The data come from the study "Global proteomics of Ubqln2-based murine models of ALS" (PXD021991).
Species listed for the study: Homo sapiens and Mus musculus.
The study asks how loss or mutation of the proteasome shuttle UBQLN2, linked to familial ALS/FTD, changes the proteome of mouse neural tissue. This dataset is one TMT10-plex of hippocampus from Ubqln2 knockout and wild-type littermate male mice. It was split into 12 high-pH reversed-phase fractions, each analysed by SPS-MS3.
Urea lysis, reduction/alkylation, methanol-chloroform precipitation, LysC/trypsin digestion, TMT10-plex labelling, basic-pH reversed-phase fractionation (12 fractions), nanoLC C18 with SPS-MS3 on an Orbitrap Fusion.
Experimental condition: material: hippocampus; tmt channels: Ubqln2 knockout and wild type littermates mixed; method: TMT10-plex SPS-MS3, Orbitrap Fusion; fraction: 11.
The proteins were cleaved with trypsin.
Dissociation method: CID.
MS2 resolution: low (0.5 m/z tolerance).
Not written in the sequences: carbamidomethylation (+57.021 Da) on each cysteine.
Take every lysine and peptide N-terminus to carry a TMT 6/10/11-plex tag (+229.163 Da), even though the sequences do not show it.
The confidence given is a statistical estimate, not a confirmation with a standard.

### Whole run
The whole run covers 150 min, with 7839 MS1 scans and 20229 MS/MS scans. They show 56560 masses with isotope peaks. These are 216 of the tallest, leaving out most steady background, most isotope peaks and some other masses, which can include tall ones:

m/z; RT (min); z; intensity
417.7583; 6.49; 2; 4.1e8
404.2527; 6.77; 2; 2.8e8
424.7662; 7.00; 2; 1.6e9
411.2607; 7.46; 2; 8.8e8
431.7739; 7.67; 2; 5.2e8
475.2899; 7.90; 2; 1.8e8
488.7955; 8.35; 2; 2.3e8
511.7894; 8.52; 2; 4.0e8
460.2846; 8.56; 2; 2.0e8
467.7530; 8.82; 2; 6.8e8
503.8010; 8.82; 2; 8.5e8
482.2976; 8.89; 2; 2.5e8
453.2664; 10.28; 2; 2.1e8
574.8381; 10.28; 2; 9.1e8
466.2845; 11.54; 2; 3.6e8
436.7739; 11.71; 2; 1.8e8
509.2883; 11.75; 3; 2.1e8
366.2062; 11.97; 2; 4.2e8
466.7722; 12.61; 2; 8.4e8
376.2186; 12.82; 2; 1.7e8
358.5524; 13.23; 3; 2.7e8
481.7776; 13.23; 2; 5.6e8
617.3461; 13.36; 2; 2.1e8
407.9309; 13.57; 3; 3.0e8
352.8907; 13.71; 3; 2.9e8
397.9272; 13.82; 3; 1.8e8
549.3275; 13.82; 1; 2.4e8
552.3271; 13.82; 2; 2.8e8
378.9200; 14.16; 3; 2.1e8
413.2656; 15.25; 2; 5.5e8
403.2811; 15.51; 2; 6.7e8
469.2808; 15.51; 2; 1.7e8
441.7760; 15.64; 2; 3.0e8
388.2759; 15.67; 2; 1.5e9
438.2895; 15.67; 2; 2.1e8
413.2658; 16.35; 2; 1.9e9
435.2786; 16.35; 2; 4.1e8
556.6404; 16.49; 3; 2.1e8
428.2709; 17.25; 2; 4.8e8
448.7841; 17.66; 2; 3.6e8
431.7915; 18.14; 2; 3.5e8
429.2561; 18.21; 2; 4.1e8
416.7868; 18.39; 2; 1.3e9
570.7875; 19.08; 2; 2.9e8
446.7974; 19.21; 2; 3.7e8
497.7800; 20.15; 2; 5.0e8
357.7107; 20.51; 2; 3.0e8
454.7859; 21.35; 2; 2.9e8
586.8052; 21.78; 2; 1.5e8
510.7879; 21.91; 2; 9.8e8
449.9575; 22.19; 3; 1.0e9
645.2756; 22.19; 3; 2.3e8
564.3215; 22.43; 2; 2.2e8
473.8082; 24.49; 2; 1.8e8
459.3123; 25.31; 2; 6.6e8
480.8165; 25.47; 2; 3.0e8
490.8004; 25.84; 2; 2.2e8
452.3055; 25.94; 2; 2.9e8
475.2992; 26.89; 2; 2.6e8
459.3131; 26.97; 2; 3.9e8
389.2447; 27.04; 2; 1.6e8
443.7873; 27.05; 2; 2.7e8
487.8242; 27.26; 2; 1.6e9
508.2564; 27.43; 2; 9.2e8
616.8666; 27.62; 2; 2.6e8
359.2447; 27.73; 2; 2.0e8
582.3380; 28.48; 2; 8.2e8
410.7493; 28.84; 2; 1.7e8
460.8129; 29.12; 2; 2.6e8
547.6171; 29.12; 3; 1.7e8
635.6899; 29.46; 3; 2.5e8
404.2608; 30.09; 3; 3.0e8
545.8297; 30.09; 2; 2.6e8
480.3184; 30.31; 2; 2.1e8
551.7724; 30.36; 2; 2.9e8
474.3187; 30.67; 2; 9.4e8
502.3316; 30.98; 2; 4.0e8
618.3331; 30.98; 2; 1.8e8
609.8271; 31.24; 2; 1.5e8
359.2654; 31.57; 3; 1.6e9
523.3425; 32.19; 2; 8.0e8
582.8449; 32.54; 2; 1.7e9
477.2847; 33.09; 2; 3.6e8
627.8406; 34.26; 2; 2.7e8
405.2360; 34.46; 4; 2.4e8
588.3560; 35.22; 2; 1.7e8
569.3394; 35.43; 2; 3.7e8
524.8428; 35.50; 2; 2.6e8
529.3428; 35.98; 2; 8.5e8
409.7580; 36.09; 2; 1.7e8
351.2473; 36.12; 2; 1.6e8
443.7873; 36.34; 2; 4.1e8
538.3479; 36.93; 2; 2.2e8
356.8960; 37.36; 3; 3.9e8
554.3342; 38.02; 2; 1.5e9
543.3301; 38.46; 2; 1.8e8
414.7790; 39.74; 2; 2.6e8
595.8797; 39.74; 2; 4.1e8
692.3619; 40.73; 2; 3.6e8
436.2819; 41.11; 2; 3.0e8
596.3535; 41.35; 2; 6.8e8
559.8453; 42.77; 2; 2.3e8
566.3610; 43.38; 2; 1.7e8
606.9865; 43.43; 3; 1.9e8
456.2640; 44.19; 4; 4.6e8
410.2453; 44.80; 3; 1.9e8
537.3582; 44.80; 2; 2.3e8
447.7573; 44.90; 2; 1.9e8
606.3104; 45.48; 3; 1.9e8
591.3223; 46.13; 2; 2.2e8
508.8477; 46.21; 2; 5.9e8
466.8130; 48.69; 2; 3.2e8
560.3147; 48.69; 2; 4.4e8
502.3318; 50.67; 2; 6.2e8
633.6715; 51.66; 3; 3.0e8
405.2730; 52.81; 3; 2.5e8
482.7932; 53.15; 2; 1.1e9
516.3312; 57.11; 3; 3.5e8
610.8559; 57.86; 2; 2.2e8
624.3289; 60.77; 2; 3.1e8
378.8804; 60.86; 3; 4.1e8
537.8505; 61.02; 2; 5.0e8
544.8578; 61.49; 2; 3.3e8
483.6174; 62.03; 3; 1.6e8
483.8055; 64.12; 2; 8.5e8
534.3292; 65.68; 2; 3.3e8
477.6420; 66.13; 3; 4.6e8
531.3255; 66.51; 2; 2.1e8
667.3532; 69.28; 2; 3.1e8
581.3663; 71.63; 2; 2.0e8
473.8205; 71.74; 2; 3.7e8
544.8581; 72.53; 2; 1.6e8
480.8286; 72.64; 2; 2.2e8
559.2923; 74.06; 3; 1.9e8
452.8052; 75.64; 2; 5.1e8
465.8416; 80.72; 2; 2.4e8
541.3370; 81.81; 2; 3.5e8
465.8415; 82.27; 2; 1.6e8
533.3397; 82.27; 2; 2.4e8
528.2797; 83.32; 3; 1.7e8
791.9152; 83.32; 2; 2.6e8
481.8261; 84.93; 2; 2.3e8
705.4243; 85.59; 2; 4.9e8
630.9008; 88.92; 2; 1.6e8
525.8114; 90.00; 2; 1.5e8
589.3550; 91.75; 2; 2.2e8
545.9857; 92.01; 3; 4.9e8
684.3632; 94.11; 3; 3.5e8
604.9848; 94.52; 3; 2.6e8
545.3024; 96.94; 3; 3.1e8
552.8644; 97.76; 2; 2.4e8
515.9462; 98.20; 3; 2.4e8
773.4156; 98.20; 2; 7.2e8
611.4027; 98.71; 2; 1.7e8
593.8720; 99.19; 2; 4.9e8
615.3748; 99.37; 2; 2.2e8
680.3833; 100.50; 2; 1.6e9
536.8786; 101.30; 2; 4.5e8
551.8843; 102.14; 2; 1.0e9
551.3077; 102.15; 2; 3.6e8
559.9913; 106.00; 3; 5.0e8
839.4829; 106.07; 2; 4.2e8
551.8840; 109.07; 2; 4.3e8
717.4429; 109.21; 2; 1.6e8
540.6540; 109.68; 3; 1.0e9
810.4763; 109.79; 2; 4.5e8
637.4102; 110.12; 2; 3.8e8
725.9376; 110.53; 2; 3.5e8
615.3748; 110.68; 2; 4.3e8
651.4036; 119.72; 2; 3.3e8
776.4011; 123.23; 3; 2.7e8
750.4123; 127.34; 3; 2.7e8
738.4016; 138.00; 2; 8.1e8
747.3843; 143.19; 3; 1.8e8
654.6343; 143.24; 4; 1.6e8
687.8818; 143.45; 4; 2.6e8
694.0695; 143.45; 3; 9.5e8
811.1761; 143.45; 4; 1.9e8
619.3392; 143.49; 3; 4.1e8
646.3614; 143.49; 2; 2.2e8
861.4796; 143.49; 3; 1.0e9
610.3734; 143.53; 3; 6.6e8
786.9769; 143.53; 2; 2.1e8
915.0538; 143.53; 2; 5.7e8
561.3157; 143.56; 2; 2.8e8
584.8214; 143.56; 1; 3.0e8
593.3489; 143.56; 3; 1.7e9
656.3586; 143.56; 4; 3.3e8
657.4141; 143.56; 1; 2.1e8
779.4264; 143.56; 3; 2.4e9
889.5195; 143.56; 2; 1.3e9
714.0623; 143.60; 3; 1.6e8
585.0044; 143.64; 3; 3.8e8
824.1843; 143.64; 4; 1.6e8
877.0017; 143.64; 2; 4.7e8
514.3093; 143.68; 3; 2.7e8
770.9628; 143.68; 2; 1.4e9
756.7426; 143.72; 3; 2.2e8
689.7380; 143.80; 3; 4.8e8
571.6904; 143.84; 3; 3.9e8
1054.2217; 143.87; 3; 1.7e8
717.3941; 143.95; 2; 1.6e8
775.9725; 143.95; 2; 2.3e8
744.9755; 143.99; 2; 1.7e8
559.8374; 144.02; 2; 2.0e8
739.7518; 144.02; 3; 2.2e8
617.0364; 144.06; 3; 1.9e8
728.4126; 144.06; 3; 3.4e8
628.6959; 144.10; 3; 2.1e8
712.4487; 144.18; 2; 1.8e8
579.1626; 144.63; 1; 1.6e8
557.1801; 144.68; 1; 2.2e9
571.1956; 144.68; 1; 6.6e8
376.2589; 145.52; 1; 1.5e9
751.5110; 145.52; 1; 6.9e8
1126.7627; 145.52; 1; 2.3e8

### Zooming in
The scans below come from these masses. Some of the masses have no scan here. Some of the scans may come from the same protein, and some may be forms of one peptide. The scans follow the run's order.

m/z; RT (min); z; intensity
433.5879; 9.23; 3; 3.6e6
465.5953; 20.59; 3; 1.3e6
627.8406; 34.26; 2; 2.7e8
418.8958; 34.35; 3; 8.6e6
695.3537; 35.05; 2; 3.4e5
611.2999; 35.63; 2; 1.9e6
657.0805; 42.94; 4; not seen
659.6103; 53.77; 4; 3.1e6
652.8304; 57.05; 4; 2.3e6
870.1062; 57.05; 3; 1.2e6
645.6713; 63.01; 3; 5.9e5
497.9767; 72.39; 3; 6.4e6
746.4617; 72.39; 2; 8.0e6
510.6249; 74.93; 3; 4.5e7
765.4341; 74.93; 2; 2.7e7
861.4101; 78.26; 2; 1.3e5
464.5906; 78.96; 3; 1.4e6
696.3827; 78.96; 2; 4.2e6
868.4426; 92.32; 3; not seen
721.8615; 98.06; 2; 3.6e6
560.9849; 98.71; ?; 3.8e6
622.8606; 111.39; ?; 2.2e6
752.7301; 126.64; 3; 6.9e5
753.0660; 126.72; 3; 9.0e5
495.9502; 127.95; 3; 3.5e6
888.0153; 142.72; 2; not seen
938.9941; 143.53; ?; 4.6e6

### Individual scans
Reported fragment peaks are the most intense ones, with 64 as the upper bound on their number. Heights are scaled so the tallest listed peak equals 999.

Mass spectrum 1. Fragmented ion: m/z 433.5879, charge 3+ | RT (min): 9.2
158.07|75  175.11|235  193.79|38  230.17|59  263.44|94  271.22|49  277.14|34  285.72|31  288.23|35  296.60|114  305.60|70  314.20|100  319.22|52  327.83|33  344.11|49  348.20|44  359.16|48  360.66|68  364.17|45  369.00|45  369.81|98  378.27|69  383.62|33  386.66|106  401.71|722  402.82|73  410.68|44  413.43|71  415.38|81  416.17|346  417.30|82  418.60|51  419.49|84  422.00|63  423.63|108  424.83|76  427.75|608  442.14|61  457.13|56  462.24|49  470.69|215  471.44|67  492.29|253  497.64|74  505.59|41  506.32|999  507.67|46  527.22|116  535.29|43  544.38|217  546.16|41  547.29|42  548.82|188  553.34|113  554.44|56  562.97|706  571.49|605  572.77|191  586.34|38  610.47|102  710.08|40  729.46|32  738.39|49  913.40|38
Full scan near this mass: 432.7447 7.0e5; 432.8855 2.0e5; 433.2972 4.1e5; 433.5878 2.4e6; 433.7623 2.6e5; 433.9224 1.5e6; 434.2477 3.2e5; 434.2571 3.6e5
Assignment: RPSGQQGALR [confident]
Protein: PILR alpha-associated neural protein (Pianp, Q6P1B3)
Peak assignments: 175.11 (y(1)); 288.23 (y(2)); 359.16 (y(3)); 416.17 (y(4)); 544.38 (y(5)); 729.46 (y(7)); 913.40 (y(9)); 314.20 (b(4)++); 378.27 (b(5)++); 470.69 (b(7)++); 506.32 (b(8)++); 562.97 (b(9)++); 158.07 (y(1)-NH3); 271.22 (y(2)-NH3); 527.22 (y(5)-NH3); 553.34 (b(3)-NH3); 610.47 (b(4)-NH3); 427.75 (precursor-H2O+++); 417.30 (y(4) isotope)

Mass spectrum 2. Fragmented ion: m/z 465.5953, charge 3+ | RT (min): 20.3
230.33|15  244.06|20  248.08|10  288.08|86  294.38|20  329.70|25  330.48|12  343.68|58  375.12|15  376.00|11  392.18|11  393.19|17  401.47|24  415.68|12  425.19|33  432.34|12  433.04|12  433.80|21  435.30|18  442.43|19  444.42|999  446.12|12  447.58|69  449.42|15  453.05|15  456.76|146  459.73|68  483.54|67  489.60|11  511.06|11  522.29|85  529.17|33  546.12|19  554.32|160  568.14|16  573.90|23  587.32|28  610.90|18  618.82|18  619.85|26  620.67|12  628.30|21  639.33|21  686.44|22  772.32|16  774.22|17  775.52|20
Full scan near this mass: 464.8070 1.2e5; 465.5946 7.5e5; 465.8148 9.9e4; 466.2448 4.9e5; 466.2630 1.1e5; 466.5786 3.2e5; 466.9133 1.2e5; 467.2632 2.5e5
Assignment: ELGVQAGHAQR [probable]
Protein: Janus kinase and microtubule-interacting protein 3 (Jakmip3, Q5DTN8)
Peak assignments: 639.33 (y(6)); 529.17 (b(3)); 628.30 (b(4)); 444.42 (a(2)); 459.73 (precursor-H2O+++)

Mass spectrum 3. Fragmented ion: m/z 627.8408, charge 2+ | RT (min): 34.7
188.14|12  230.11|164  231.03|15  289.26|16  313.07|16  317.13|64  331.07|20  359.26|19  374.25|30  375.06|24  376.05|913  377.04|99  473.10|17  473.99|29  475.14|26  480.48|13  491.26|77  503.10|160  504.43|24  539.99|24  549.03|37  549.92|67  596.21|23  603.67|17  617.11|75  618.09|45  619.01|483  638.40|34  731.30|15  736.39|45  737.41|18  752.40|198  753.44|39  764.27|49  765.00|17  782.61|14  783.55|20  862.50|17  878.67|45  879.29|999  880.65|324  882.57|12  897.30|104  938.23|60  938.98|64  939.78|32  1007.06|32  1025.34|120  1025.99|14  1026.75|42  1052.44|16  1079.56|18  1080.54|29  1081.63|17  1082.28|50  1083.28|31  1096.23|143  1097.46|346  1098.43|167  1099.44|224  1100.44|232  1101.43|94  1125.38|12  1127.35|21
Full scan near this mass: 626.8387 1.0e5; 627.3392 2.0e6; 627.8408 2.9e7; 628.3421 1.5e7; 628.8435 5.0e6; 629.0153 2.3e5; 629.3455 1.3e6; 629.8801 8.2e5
Assignment: SGENFDK [confident]
Protein: Protein kinase C gamma type (Prkcg, P63318)
Peak assignments: 376.05 (y(1)); 491.26 (y(2)); 638.40 (y(3)); 752.40 (y(4)); 938.23 (y(6)); 317.13 (b(1)); 374.25 (b(2)); 503.10 (b(3)); 617.11 (b(4)); 764.27 (b(5)); 879.29 (b(6)); 619.01 (precursor-H2O++); 377.04 (y(1) isotope); 753.44 (y(4) isotope)

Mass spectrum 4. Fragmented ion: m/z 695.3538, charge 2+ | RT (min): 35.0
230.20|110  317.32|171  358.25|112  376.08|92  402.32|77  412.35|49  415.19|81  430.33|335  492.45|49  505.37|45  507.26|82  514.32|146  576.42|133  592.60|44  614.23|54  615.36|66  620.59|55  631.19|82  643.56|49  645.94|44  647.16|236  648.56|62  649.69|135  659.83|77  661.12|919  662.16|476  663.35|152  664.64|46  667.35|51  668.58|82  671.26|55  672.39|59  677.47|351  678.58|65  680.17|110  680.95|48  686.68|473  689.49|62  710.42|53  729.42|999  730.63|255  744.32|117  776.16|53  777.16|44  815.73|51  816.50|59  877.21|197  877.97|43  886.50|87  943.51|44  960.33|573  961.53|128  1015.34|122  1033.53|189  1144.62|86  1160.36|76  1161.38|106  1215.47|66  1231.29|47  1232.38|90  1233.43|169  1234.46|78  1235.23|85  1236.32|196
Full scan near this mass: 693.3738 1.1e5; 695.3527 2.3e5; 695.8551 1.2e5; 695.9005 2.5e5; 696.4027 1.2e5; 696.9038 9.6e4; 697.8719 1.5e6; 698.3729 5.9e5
Assignment: SLPSDSPAACR [confident]
Protein: Protein phosphatase Slingshot homolog 1 (Ssh1, Q76I79)
Peak assignments: 661.12 (y(6)); 776.16 (y(7)); 960.33 (y(9)); 317.32 (b(1)); 430.33 (b(2)); 614.23 (b(4)); 729.42 (b(5)); 816.50 (b(6)); 1215.47 (b(10)); 943.51 (y(9)-NH3); 412.35 (b(2)-H2O); 402.32 (a(2)); 686.68 (precursor-H2O++); 662.16 (y(6) isotope)

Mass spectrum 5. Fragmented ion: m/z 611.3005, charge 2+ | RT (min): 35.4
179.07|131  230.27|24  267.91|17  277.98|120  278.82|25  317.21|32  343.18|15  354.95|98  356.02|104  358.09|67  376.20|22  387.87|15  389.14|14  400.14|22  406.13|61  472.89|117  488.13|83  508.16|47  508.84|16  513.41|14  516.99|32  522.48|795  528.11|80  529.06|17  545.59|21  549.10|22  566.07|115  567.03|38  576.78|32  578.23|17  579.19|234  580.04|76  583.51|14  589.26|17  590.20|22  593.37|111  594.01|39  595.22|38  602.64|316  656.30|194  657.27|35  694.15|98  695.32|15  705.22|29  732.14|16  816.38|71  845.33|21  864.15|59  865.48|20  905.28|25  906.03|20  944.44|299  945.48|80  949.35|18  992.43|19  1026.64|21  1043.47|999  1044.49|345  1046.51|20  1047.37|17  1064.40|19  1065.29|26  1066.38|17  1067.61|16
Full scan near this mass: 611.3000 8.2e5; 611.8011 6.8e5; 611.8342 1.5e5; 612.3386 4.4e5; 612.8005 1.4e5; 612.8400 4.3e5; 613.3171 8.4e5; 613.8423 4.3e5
Assignment: QGLQCQVC [confident]
Protein: Protein kinase C gamma type (Prkcg, P63318)
Peak assignments: 179.07 (y(1)); 277.98 (y(2)); 406.13 (y(3)); 566.07 (y(4)); 694.15 (y(5)); 864.15 (y(7)); 358.09 (b(1)); 528.11 (b(3)); 656.30 (b(4)); 816.38 (b(5)); 944.44 (b(6)); 1043.47 (b(7)); 549.10 (y(4)-NH3); 602.64 (precursor-H2O++); 529.06 (b(3) isotope); 567.03 (y(4) isotope); 657.27 (b(4) isotope); 695.32 (y(5) isotope); 945.48 (b(6) isotope); 1044.49 (b(7) isotope)

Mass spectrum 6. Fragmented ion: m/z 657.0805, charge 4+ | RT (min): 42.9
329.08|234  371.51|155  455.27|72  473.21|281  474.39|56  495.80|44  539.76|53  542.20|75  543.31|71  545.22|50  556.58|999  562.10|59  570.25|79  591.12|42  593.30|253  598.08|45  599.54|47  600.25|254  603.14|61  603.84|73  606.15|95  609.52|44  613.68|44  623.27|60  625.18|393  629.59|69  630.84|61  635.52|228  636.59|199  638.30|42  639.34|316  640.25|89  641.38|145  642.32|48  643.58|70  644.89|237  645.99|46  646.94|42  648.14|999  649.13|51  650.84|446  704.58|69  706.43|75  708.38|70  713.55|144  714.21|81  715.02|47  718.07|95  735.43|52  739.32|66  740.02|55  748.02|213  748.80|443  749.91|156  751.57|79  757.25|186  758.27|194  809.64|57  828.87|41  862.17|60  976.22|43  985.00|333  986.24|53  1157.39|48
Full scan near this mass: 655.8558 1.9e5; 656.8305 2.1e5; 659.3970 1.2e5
Assignment: AM(ox)GDEDSGDSDTSPKPSPK with an M+1 precursor [probable]
Protein: Disks large-associated protein 1 (Dlgap1, Q9D415)
Peak assignments: 473.21 (y(2)); 329.08 (y(4)++); 556.58 (y(6)++); 600.25 (y(7)++); 650.84 (y(8)++); 751.57 (y(10)++); 606.15 (b(10)++); 713.55 (b(12)++); 757.25 (b(13)++); 455.27 (y(2)-H2O); 474.39 (y(2) isotope)

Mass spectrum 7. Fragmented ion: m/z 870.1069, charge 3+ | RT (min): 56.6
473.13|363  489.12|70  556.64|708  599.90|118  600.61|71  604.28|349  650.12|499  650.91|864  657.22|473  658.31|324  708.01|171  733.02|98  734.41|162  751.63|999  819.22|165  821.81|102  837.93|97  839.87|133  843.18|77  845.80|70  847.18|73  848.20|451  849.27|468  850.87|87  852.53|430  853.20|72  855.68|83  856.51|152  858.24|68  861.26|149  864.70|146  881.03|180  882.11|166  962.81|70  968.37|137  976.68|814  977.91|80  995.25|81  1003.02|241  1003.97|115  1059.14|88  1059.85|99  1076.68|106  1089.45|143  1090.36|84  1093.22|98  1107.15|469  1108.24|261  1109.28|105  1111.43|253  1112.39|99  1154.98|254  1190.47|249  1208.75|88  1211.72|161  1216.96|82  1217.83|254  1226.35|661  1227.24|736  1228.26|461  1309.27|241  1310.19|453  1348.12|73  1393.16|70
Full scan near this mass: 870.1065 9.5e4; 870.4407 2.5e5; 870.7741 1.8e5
Assignment: AMGDEDSGDSDTSPKPSPK [confident]
Protein: Disks large-associated protein 1 (Dlgap1, Q9D415)
Peak assignments: 473.13 (y(2)); 657.22 (y(4)); 1111.43 (y(6)); 599.90 (y(7)++); 708.01 (y(9)++); 751.63 (y(10)++); 837.93 (y(12)++); 881.03 (y(13)++); 1003.02 (y(15)++); 1154.98 (y(18)++); 489.12 (b(3)); 604.28 (b(4)); 733.02 (b(5)); 848.20 (b(6)); 1107.15 (b(9)); 1309.27 (b(11)); 976.68 (b(15)++); 1108.24 (b(9) isotope); 1112.39 (y(6) isotope)

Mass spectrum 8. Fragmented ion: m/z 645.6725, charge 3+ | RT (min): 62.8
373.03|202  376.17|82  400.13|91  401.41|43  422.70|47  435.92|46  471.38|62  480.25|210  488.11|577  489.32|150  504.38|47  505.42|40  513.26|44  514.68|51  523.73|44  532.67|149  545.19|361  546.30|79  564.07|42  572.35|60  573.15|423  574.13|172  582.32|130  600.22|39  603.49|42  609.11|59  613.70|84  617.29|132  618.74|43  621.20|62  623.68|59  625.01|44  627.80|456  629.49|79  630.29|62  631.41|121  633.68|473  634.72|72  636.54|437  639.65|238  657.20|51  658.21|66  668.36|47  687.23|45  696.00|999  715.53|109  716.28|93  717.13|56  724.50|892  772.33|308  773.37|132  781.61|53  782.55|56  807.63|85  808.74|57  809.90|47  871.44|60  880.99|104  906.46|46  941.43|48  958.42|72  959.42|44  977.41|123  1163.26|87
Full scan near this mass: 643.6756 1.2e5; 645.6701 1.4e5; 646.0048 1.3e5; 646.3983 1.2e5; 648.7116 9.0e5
Assignment: QSSVSSTASVNLGDPTR [confident]
Protein: Erbin (Erbin, Q80TH2)
Peak assignments: 373.03 (y(3)); 488.11 (y(4)); 545.19 (y(5)); 658.21 (y(6)); 772.33 (y(7)); 871.44 (y(8)); 958.42 (y(9)); 631.41 (b(4)); 906.46 (b(7)); 977.41 (b(8)); 532.67 (b(9)++); 582.32 (b(10)++); 696.00 (b(12)++); 724.50 (b(13)++); 880.99 (b(16)++); 573.15 (b(10)-H2O++); 715.53 (b(13)-H2O++); 480.25 (b(8)-H2O++ or y(9)++); 546.30 (y(5) isotope); 773.37 (y(7) isotope)

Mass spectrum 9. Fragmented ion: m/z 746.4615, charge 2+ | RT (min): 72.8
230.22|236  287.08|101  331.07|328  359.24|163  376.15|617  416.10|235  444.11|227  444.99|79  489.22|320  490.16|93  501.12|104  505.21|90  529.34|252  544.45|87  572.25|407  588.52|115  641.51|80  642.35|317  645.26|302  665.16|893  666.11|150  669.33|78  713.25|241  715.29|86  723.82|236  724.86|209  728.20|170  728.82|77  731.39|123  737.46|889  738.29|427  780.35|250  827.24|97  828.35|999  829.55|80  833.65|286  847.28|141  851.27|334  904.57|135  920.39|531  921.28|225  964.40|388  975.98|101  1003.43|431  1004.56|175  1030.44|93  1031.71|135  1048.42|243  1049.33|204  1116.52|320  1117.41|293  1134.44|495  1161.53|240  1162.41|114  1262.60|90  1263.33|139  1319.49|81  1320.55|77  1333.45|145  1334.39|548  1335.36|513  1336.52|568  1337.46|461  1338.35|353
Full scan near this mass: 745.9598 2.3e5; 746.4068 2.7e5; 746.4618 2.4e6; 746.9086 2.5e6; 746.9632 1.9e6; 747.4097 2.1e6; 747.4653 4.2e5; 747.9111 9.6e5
Assignment: TIQSSTGVIK [confident]
Protein: Disks large-associated protein 1 (Dlgap1, Q9D415)
Peak assignments: 376.15 (y(1)); 489.22 (y(2)); 645.26 (y(4)); 920.39 (y(7)); 1048.42 (y(8)); 1161.53 (y(9)); 331.07 (b(1)); 444.11 (b(2)); 572.25 (b(3)); 847.28 (b(6)); 1003.43 (b(8)); 1116.52 (b(9)); 728.20 (b(5)-H2O); 416.10 (a(2)); 737.46 (precursor-H2O++); 444.99 (b(2) isotope); 490.16 (y(2) isotope); 921.28 (y(7) isotope); 1004.56 (b(8) isotope); 1049.33 (y(8) isotope); 1162.41 (y(9) isotope)

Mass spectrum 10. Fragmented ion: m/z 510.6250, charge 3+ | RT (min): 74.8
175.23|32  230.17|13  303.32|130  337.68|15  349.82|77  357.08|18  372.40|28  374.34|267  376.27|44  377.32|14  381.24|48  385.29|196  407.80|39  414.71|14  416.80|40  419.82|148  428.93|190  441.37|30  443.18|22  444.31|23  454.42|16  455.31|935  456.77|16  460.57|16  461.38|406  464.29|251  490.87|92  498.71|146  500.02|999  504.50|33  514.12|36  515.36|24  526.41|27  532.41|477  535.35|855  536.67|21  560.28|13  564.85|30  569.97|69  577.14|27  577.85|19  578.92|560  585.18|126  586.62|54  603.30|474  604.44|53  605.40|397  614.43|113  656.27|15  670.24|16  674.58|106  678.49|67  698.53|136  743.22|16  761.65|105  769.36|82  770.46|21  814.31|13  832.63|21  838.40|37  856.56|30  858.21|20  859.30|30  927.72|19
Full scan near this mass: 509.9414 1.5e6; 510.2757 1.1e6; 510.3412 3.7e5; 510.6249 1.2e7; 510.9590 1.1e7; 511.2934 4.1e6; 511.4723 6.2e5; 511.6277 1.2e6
Assignment: LGAGGLASAAASAQR [confident]
Protein: Proline-rich transmembrane protein 1 (Prrt1, O35449)
Peak assignments: 175.23 (y(1)); 303.32 (y(2)); 374.34 (y(3)); 461.38 (y(4)); 532.41 (y(5)); 603.30 (y(6)); 674.58 (y(7)); 761.65 (y(8)); 381.24 (y(8)++); 832.63 (y(9)); 416.80 (y(9)++); 698.53 (b(6)); 769.36 (b(7)); 385.29 (b(7)++); 856.56 (b(8)); 428.93 (b(8)++); 500.02 (b(10)++); 535.35 (b(11)++); 578.92 (b(12)++); 614.43 (b(13)++); 678.49 (b(14)++); 444.31 (y(4)-NH3); 419.82 (b(8)-H2O++); 455.31 (b(9)-H2O++); 490.87 (b(10)-H2O++); 526.41 (b(11)-H2O++); 569.97 (b(12)-H2O++); 605.40 (b(13)-H2O++); 464.29 (b(9)++ or y(10)-H2O++); 604.44 (y(6) isotope); 770.46 (b(7) isotope)

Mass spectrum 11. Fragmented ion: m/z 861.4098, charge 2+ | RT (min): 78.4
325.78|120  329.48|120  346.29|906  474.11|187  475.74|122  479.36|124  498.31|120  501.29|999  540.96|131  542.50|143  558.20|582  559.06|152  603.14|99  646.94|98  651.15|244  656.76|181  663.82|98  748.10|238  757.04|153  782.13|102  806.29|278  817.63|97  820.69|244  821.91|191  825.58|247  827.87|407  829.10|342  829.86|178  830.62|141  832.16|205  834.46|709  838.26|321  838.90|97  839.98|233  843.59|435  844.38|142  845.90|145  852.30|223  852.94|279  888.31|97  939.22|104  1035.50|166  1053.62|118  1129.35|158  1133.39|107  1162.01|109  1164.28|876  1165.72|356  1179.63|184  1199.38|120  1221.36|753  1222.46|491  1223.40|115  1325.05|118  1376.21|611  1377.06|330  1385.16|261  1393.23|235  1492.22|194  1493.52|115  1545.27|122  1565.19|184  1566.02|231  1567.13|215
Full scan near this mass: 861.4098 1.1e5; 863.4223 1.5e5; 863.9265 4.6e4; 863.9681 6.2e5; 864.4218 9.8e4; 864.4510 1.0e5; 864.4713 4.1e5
Assignment: VGDAQGMFEPDGGGR [confident]
Protein: Sodium/calcium exchanger 2 (Slc8a2, Q8K596)
Peak assignments: 346.29 (y(4)); 558.20 (y(6)); 834.46 (y(8)); 1221.36 (y(12)); 501.29 (b(3)); 888.31 (b(7)); 1035.50 (b(8)); 1164.28 (b(9)); 1133.39 (y(11)-NH3); 852.30 (precursor-H2O++); 559.06 (y(6) isotope); 1222.46 (y(12) isotope)

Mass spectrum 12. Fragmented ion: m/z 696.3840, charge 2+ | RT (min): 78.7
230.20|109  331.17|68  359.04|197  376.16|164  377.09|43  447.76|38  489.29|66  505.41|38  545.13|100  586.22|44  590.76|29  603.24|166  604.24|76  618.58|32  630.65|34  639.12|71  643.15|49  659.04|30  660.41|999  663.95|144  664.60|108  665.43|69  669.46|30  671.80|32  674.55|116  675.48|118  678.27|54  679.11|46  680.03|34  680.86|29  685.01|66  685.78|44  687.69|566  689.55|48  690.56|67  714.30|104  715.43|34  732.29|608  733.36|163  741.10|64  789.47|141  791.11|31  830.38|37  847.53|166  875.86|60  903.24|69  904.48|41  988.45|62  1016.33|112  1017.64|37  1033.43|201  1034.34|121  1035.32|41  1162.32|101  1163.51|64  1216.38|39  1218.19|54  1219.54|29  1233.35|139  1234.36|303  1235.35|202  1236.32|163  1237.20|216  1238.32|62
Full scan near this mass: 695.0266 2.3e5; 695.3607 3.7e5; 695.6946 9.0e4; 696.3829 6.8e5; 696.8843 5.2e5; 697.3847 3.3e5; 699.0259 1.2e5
Assignment: EWDENLK [confident]
Protein: Protein cereblon (Crbn, Q8C7D2)
Peak assignments: 376.16 (y(1)); 489.29 (y(2)); 603.24 (y(3)); 732.29 (y(4)); 847.53 (y(5)); 1033.43 (y(6)); 359.04 (b(1)); 545.13 (b(2)); 660.41 (b(3)); 903.24 (b(5)); 1016.33 (b(6)); 586.22 (y(3)-NH3); 714.30 (y(4)-H2O); 830.38 (y(5)-NH3); 331.17 (a(1)); 988.45 (a(6)); 687.69 (precursor-H2O++); 377.09 (y(1) isotope); 604.24 (y(3) isotope); 715.43 (y(4)-H2O isotope); 733.36 (y(4) isotope); 1034.34 (y(6) isotope)

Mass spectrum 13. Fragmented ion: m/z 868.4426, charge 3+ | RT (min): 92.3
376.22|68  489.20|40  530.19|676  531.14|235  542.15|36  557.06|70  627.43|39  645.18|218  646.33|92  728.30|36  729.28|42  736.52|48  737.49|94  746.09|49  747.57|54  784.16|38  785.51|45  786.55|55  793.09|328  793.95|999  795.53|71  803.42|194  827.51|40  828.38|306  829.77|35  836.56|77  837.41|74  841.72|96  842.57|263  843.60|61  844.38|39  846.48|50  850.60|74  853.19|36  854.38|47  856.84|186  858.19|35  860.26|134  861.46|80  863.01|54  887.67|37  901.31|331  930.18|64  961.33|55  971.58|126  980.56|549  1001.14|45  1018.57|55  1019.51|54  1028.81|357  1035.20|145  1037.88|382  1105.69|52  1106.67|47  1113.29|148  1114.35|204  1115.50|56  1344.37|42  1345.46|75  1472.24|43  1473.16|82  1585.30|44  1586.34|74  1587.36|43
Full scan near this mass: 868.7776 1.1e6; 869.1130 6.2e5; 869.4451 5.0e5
Assignment: ALQENDNVCAQLSAGGTDPGK [confident]
Protein: CCR4-NOT transcription complex subunit 10 (Cnot10, Q8BH15)
Peak assignments: 376.22 (y(1)); 530.19 (y(3)); 645.18 (y(4)); 803.42 (y(6)); 860.26 (y(7)); 1018.57 (y(9)); 795.53 (y(14)++); 542.15 (b(3)); 1113.29 (b(8)); 1344.37 (b(10)); 793.09 (b(12)++); 901.31 (b(15)++); 1037.88 (b(18)++); 1114.35 (b(20)++); 729.28 (y(5)-NH3); 828.38 (b(13)-H2O++ or b(13)-NH3++); 531.14 (y(3) isotope); 646.33 (y(4) isotope); 861.46 (y(7) isotope)

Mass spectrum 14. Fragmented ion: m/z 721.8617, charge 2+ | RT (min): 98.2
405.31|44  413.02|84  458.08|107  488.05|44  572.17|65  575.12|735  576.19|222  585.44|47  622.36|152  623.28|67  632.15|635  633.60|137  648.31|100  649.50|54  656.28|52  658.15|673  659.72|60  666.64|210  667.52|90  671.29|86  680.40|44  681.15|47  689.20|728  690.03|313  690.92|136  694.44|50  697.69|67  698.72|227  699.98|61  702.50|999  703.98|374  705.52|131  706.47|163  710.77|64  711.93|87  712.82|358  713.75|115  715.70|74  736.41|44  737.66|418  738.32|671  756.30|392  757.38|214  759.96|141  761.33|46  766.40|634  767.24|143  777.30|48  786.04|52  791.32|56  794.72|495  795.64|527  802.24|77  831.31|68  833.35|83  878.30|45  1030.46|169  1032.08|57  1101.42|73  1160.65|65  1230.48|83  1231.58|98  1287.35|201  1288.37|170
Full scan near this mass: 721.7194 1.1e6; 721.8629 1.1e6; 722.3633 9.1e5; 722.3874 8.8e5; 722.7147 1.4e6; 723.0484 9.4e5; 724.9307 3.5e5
Assignment: LDNVMLDAEGH [possible]
Protein: Protein kinase C gamma type (Prkcg, P63318), if the peptide is right
Peak assignments: 413.02 (y(4)); 458.08 (b(2)); 572.17 (b(3)); 671.29 (b(4)); 802.24 (b(5)); 1030.46 (b(7)); 1101.42 (b(8)); 1230.48 (b(9)); 712.82 (precursor-H2O++)

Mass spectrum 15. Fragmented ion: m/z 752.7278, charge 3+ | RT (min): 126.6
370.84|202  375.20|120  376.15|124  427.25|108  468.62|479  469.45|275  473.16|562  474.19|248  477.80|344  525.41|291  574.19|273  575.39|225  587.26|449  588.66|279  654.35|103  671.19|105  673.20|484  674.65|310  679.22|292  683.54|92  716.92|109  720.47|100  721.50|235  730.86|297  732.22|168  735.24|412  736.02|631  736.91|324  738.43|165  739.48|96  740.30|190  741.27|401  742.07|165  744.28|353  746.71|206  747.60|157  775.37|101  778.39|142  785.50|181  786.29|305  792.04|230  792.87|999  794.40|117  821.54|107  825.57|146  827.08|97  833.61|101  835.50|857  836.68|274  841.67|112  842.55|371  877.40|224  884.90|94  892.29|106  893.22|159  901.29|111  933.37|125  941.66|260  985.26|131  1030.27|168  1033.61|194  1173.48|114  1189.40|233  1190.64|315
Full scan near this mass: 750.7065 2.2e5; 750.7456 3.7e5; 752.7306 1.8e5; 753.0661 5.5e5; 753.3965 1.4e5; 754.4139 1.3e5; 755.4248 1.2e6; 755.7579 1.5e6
Assignment: VNHCLTICENIVAQSLR [probable]
Protein: Huntingtin (Htt, P42859)
Peak assignments: 375.20 (y(3)); 574.19 (y(5)); 673.20 (y(6)); 786.29 (y(7)); 1189.40 (y(10)); 740.30 (b(4)); 370.84 (b(4)++); 427.25 (b(5)++); 477.80 (b(6)++); 736.02 (b(10)++); 792.87 (b(11)++); 841.67 (b(12)++); 877.40 (b(13)++); 941.66 (b(14)++); 746.71 (precursor-H2O+++)

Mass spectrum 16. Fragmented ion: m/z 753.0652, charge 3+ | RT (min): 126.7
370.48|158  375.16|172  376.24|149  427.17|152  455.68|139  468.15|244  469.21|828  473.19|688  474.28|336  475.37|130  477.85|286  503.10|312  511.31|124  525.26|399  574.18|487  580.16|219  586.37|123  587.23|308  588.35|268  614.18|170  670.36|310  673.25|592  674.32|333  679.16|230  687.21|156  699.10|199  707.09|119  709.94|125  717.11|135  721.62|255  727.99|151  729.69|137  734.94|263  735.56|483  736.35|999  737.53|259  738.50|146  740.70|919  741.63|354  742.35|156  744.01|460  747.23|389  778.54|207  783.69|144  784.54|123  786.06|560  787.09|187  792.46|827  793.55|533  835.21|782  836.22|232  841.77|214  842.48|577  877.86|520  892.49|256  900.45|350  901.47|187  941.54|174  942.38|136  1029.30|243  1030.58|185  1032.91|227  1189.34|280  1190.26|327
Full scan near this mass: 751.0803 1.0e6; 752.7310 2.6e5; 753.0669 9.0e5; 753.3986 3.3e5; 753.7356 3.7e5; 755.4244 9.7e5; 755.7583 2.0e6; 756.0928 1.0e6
Assignment: VNHCLTICENIVAQSLR with an M+1 precursor [confident]
Protein: Huntingtin (Htt, P42859)
Peak assignments: 375.16 (y(3)); 503.10 (y(4)); 574.18 (y(5)); 673.25 (y(6)); 900.45 (y(8)); 1029.30 (y(9)); 1189.34 (y(10)); 580.16 (b(3)); 370.48 (b(4)++); 427.17 (b(5)++); 477.85 (b(6)++); 614.18 (b(8)++); 679.16 (b(9)++); 736.35 (b(10)++); 792.46 (b(11)++); 841.77 (b(12)++); 877.86 (b(13)++); 941.54 (b(14)++); 674.32 (y(6) isotope); 901.47 (y(8) isotope)

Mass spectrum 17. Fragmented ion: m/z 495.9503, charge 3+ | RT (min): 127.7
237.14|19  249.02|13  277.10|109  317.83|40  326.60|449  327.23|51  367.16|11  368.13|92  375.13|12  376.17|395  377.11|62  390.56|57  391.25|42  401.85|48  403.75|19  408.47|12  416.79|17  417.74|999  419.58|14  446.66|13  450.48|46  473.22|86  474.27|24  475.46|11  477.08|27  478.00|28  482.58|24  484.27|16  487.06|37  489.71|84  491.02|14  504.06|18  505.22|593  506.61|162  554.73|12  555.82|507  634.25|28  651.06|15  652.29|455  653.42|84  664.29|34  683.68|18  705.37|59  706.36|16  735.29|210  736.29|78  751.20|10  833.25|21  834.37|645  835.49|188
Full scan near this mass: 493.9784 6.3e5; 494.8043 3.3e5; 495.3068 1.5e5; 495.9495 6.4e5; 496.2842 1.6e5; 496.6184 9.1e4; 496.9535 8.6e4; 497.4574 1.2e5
Assignment: FSAEAVFEK [confident]
Protein: Exopolyphosphatase PRUNE1 (Prune1, Q8BIW1)
Peak assignments: 376.17 (y(1)); 505.22 (y(2)); 652.29 (y(3)); 326.60 (y(3)++); 664.29 (b(4)); 735.29 (b(5)); 368.13 (b(5)++); 834.37 (b(6)); 417.74 (b(6)++); 634.25 (y(3)-H2O); 653.42 (y(3) isotope); 736.29 (b(5) isotope); 835.49 (b(6) isotope)

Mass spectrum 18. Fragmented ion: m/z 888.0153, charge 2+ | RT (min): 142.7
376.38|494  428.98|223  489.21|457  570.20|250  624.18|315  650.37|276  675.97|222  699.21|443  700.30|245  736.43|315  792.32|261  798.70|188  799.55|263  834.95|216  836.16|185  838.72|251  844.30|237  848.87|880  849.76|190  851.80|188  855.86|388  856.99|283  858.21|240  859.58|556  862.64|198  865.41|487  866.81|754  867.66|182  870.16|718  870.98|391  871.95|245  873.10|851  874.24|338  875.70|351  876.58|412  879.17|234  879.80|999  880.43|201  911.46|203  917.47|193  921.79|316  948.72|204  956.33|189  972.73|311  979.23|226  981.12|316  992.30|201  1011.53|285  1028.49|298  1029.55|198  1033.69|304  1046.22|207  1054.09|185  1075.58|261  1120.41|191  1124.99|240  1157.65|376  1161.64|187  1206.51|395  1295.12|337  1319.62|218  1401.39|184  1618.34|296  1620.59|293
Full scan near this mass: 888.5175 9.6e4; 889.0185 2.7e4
Assignment: GGLIEVTEEELK [confident]
Protein: Cytochrome b5 reductase 4 (Cyb5r4, Q3TDX8)
Peak assignments: 376.38 (y(1)); 876.58 (y(5)); 570.20 (b(4)); 699.21 (b(5)); 798.70 (b(6)); 1028.49 (b(8)); 1157.65 (b(9)); 489.21 (y(2) or y(6)++); 879.17 (precursor-H2O++); 879.80 (precursor-NH3++); 700.30 (b(5) isotope); 1029.55 (b(8) isotope)

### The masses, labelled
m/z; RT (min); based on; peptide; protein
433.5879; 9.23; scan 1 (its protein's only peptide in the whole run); RPSGQQGALR; Pianp (rests on one peptide)
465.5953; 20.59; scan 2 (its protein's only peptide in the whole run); ELGVQAGHAQR; Jakmip3 (rests on one peptide)
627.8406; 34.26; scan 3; SGENFDK; Prkcg
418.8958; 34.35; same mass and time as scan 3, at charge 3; SGENFDK; Prkcg
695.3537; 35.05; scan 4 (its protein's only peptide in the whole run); SLPSDSPAACR; Ssh1 (rests on one peptide)
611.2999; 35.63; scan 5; QGLQCQVC; Prkcg
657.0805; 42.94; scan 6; AM(ox)GDEDSGDSDTSPKPSPK with an M+1 precursor; Dlgap1
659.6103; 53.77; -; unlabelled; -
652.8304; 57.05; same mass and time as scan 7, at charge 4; AMGDEDSGDSDTSPKPSPK; Dlgap1
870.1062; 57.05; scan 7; AMGDEDSGDSDTSPKPSPK; Dlgap1
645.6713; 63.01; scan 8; QSSVSSTASVNLGDPTR; Erbin
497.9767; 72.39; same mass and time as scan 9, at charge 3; TIQSSTGVIK; Dlgap1
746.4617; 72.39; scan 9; TIQSSTGVIK; Dlgap1
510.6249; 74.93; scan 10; LGAGGLASAAASAQR; Prrt1
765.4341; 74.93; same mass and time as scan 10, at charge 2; LGAGGLASAAASAQR; Prrt1
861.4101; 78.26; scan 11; VGDAQGMFEPDGGGR; Slc8a2
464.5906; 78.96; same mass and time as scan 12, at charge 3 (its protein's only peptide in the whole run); EWDENLK; Crbn (rests on one peptide)
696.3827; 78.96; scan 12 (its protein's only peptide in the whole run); EWDENLK; Crbn (rests on one peptide)
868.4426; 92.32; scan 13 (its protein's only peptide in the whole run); ALQENDNVCAQLSAGGTDPGK; Cnot10 (rests on one peptide)
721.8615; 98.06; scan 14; LDNVMLDAEGH (uncertain); Prkcg, if the peptide is right
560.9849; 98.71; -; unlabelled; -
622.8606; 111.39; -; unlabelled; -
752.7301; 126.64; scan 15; VNHCLTICENIVAQSLR; Htt
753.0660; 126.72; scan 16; VNHCLTICENIVAQSLR with an M+1 precursor; Htt
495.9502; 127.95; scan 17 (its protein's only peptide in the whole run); FSAEAVFEK; Prune1 (rests on one peptide)
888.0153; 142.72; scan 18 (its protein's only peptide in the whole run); GGLIEVTEEELK; Cyb5r4 (rests on one peptide)
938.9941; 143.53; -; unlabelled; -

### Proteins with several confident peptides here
- Scans 3 and 5: 2 peptides of Protein kinase C gamma type (Prkcg, P63318). These scans cover residues 62-69 and 639-645 of its 697 residues. Scan 14 may belong here too.
- Scans 6, 7 and 9: 2 peptides of Disks large-associated protein 1 (Dlgap1, Q9D415). These scans cover residues 356-374 and 531-540 of its 992 residues.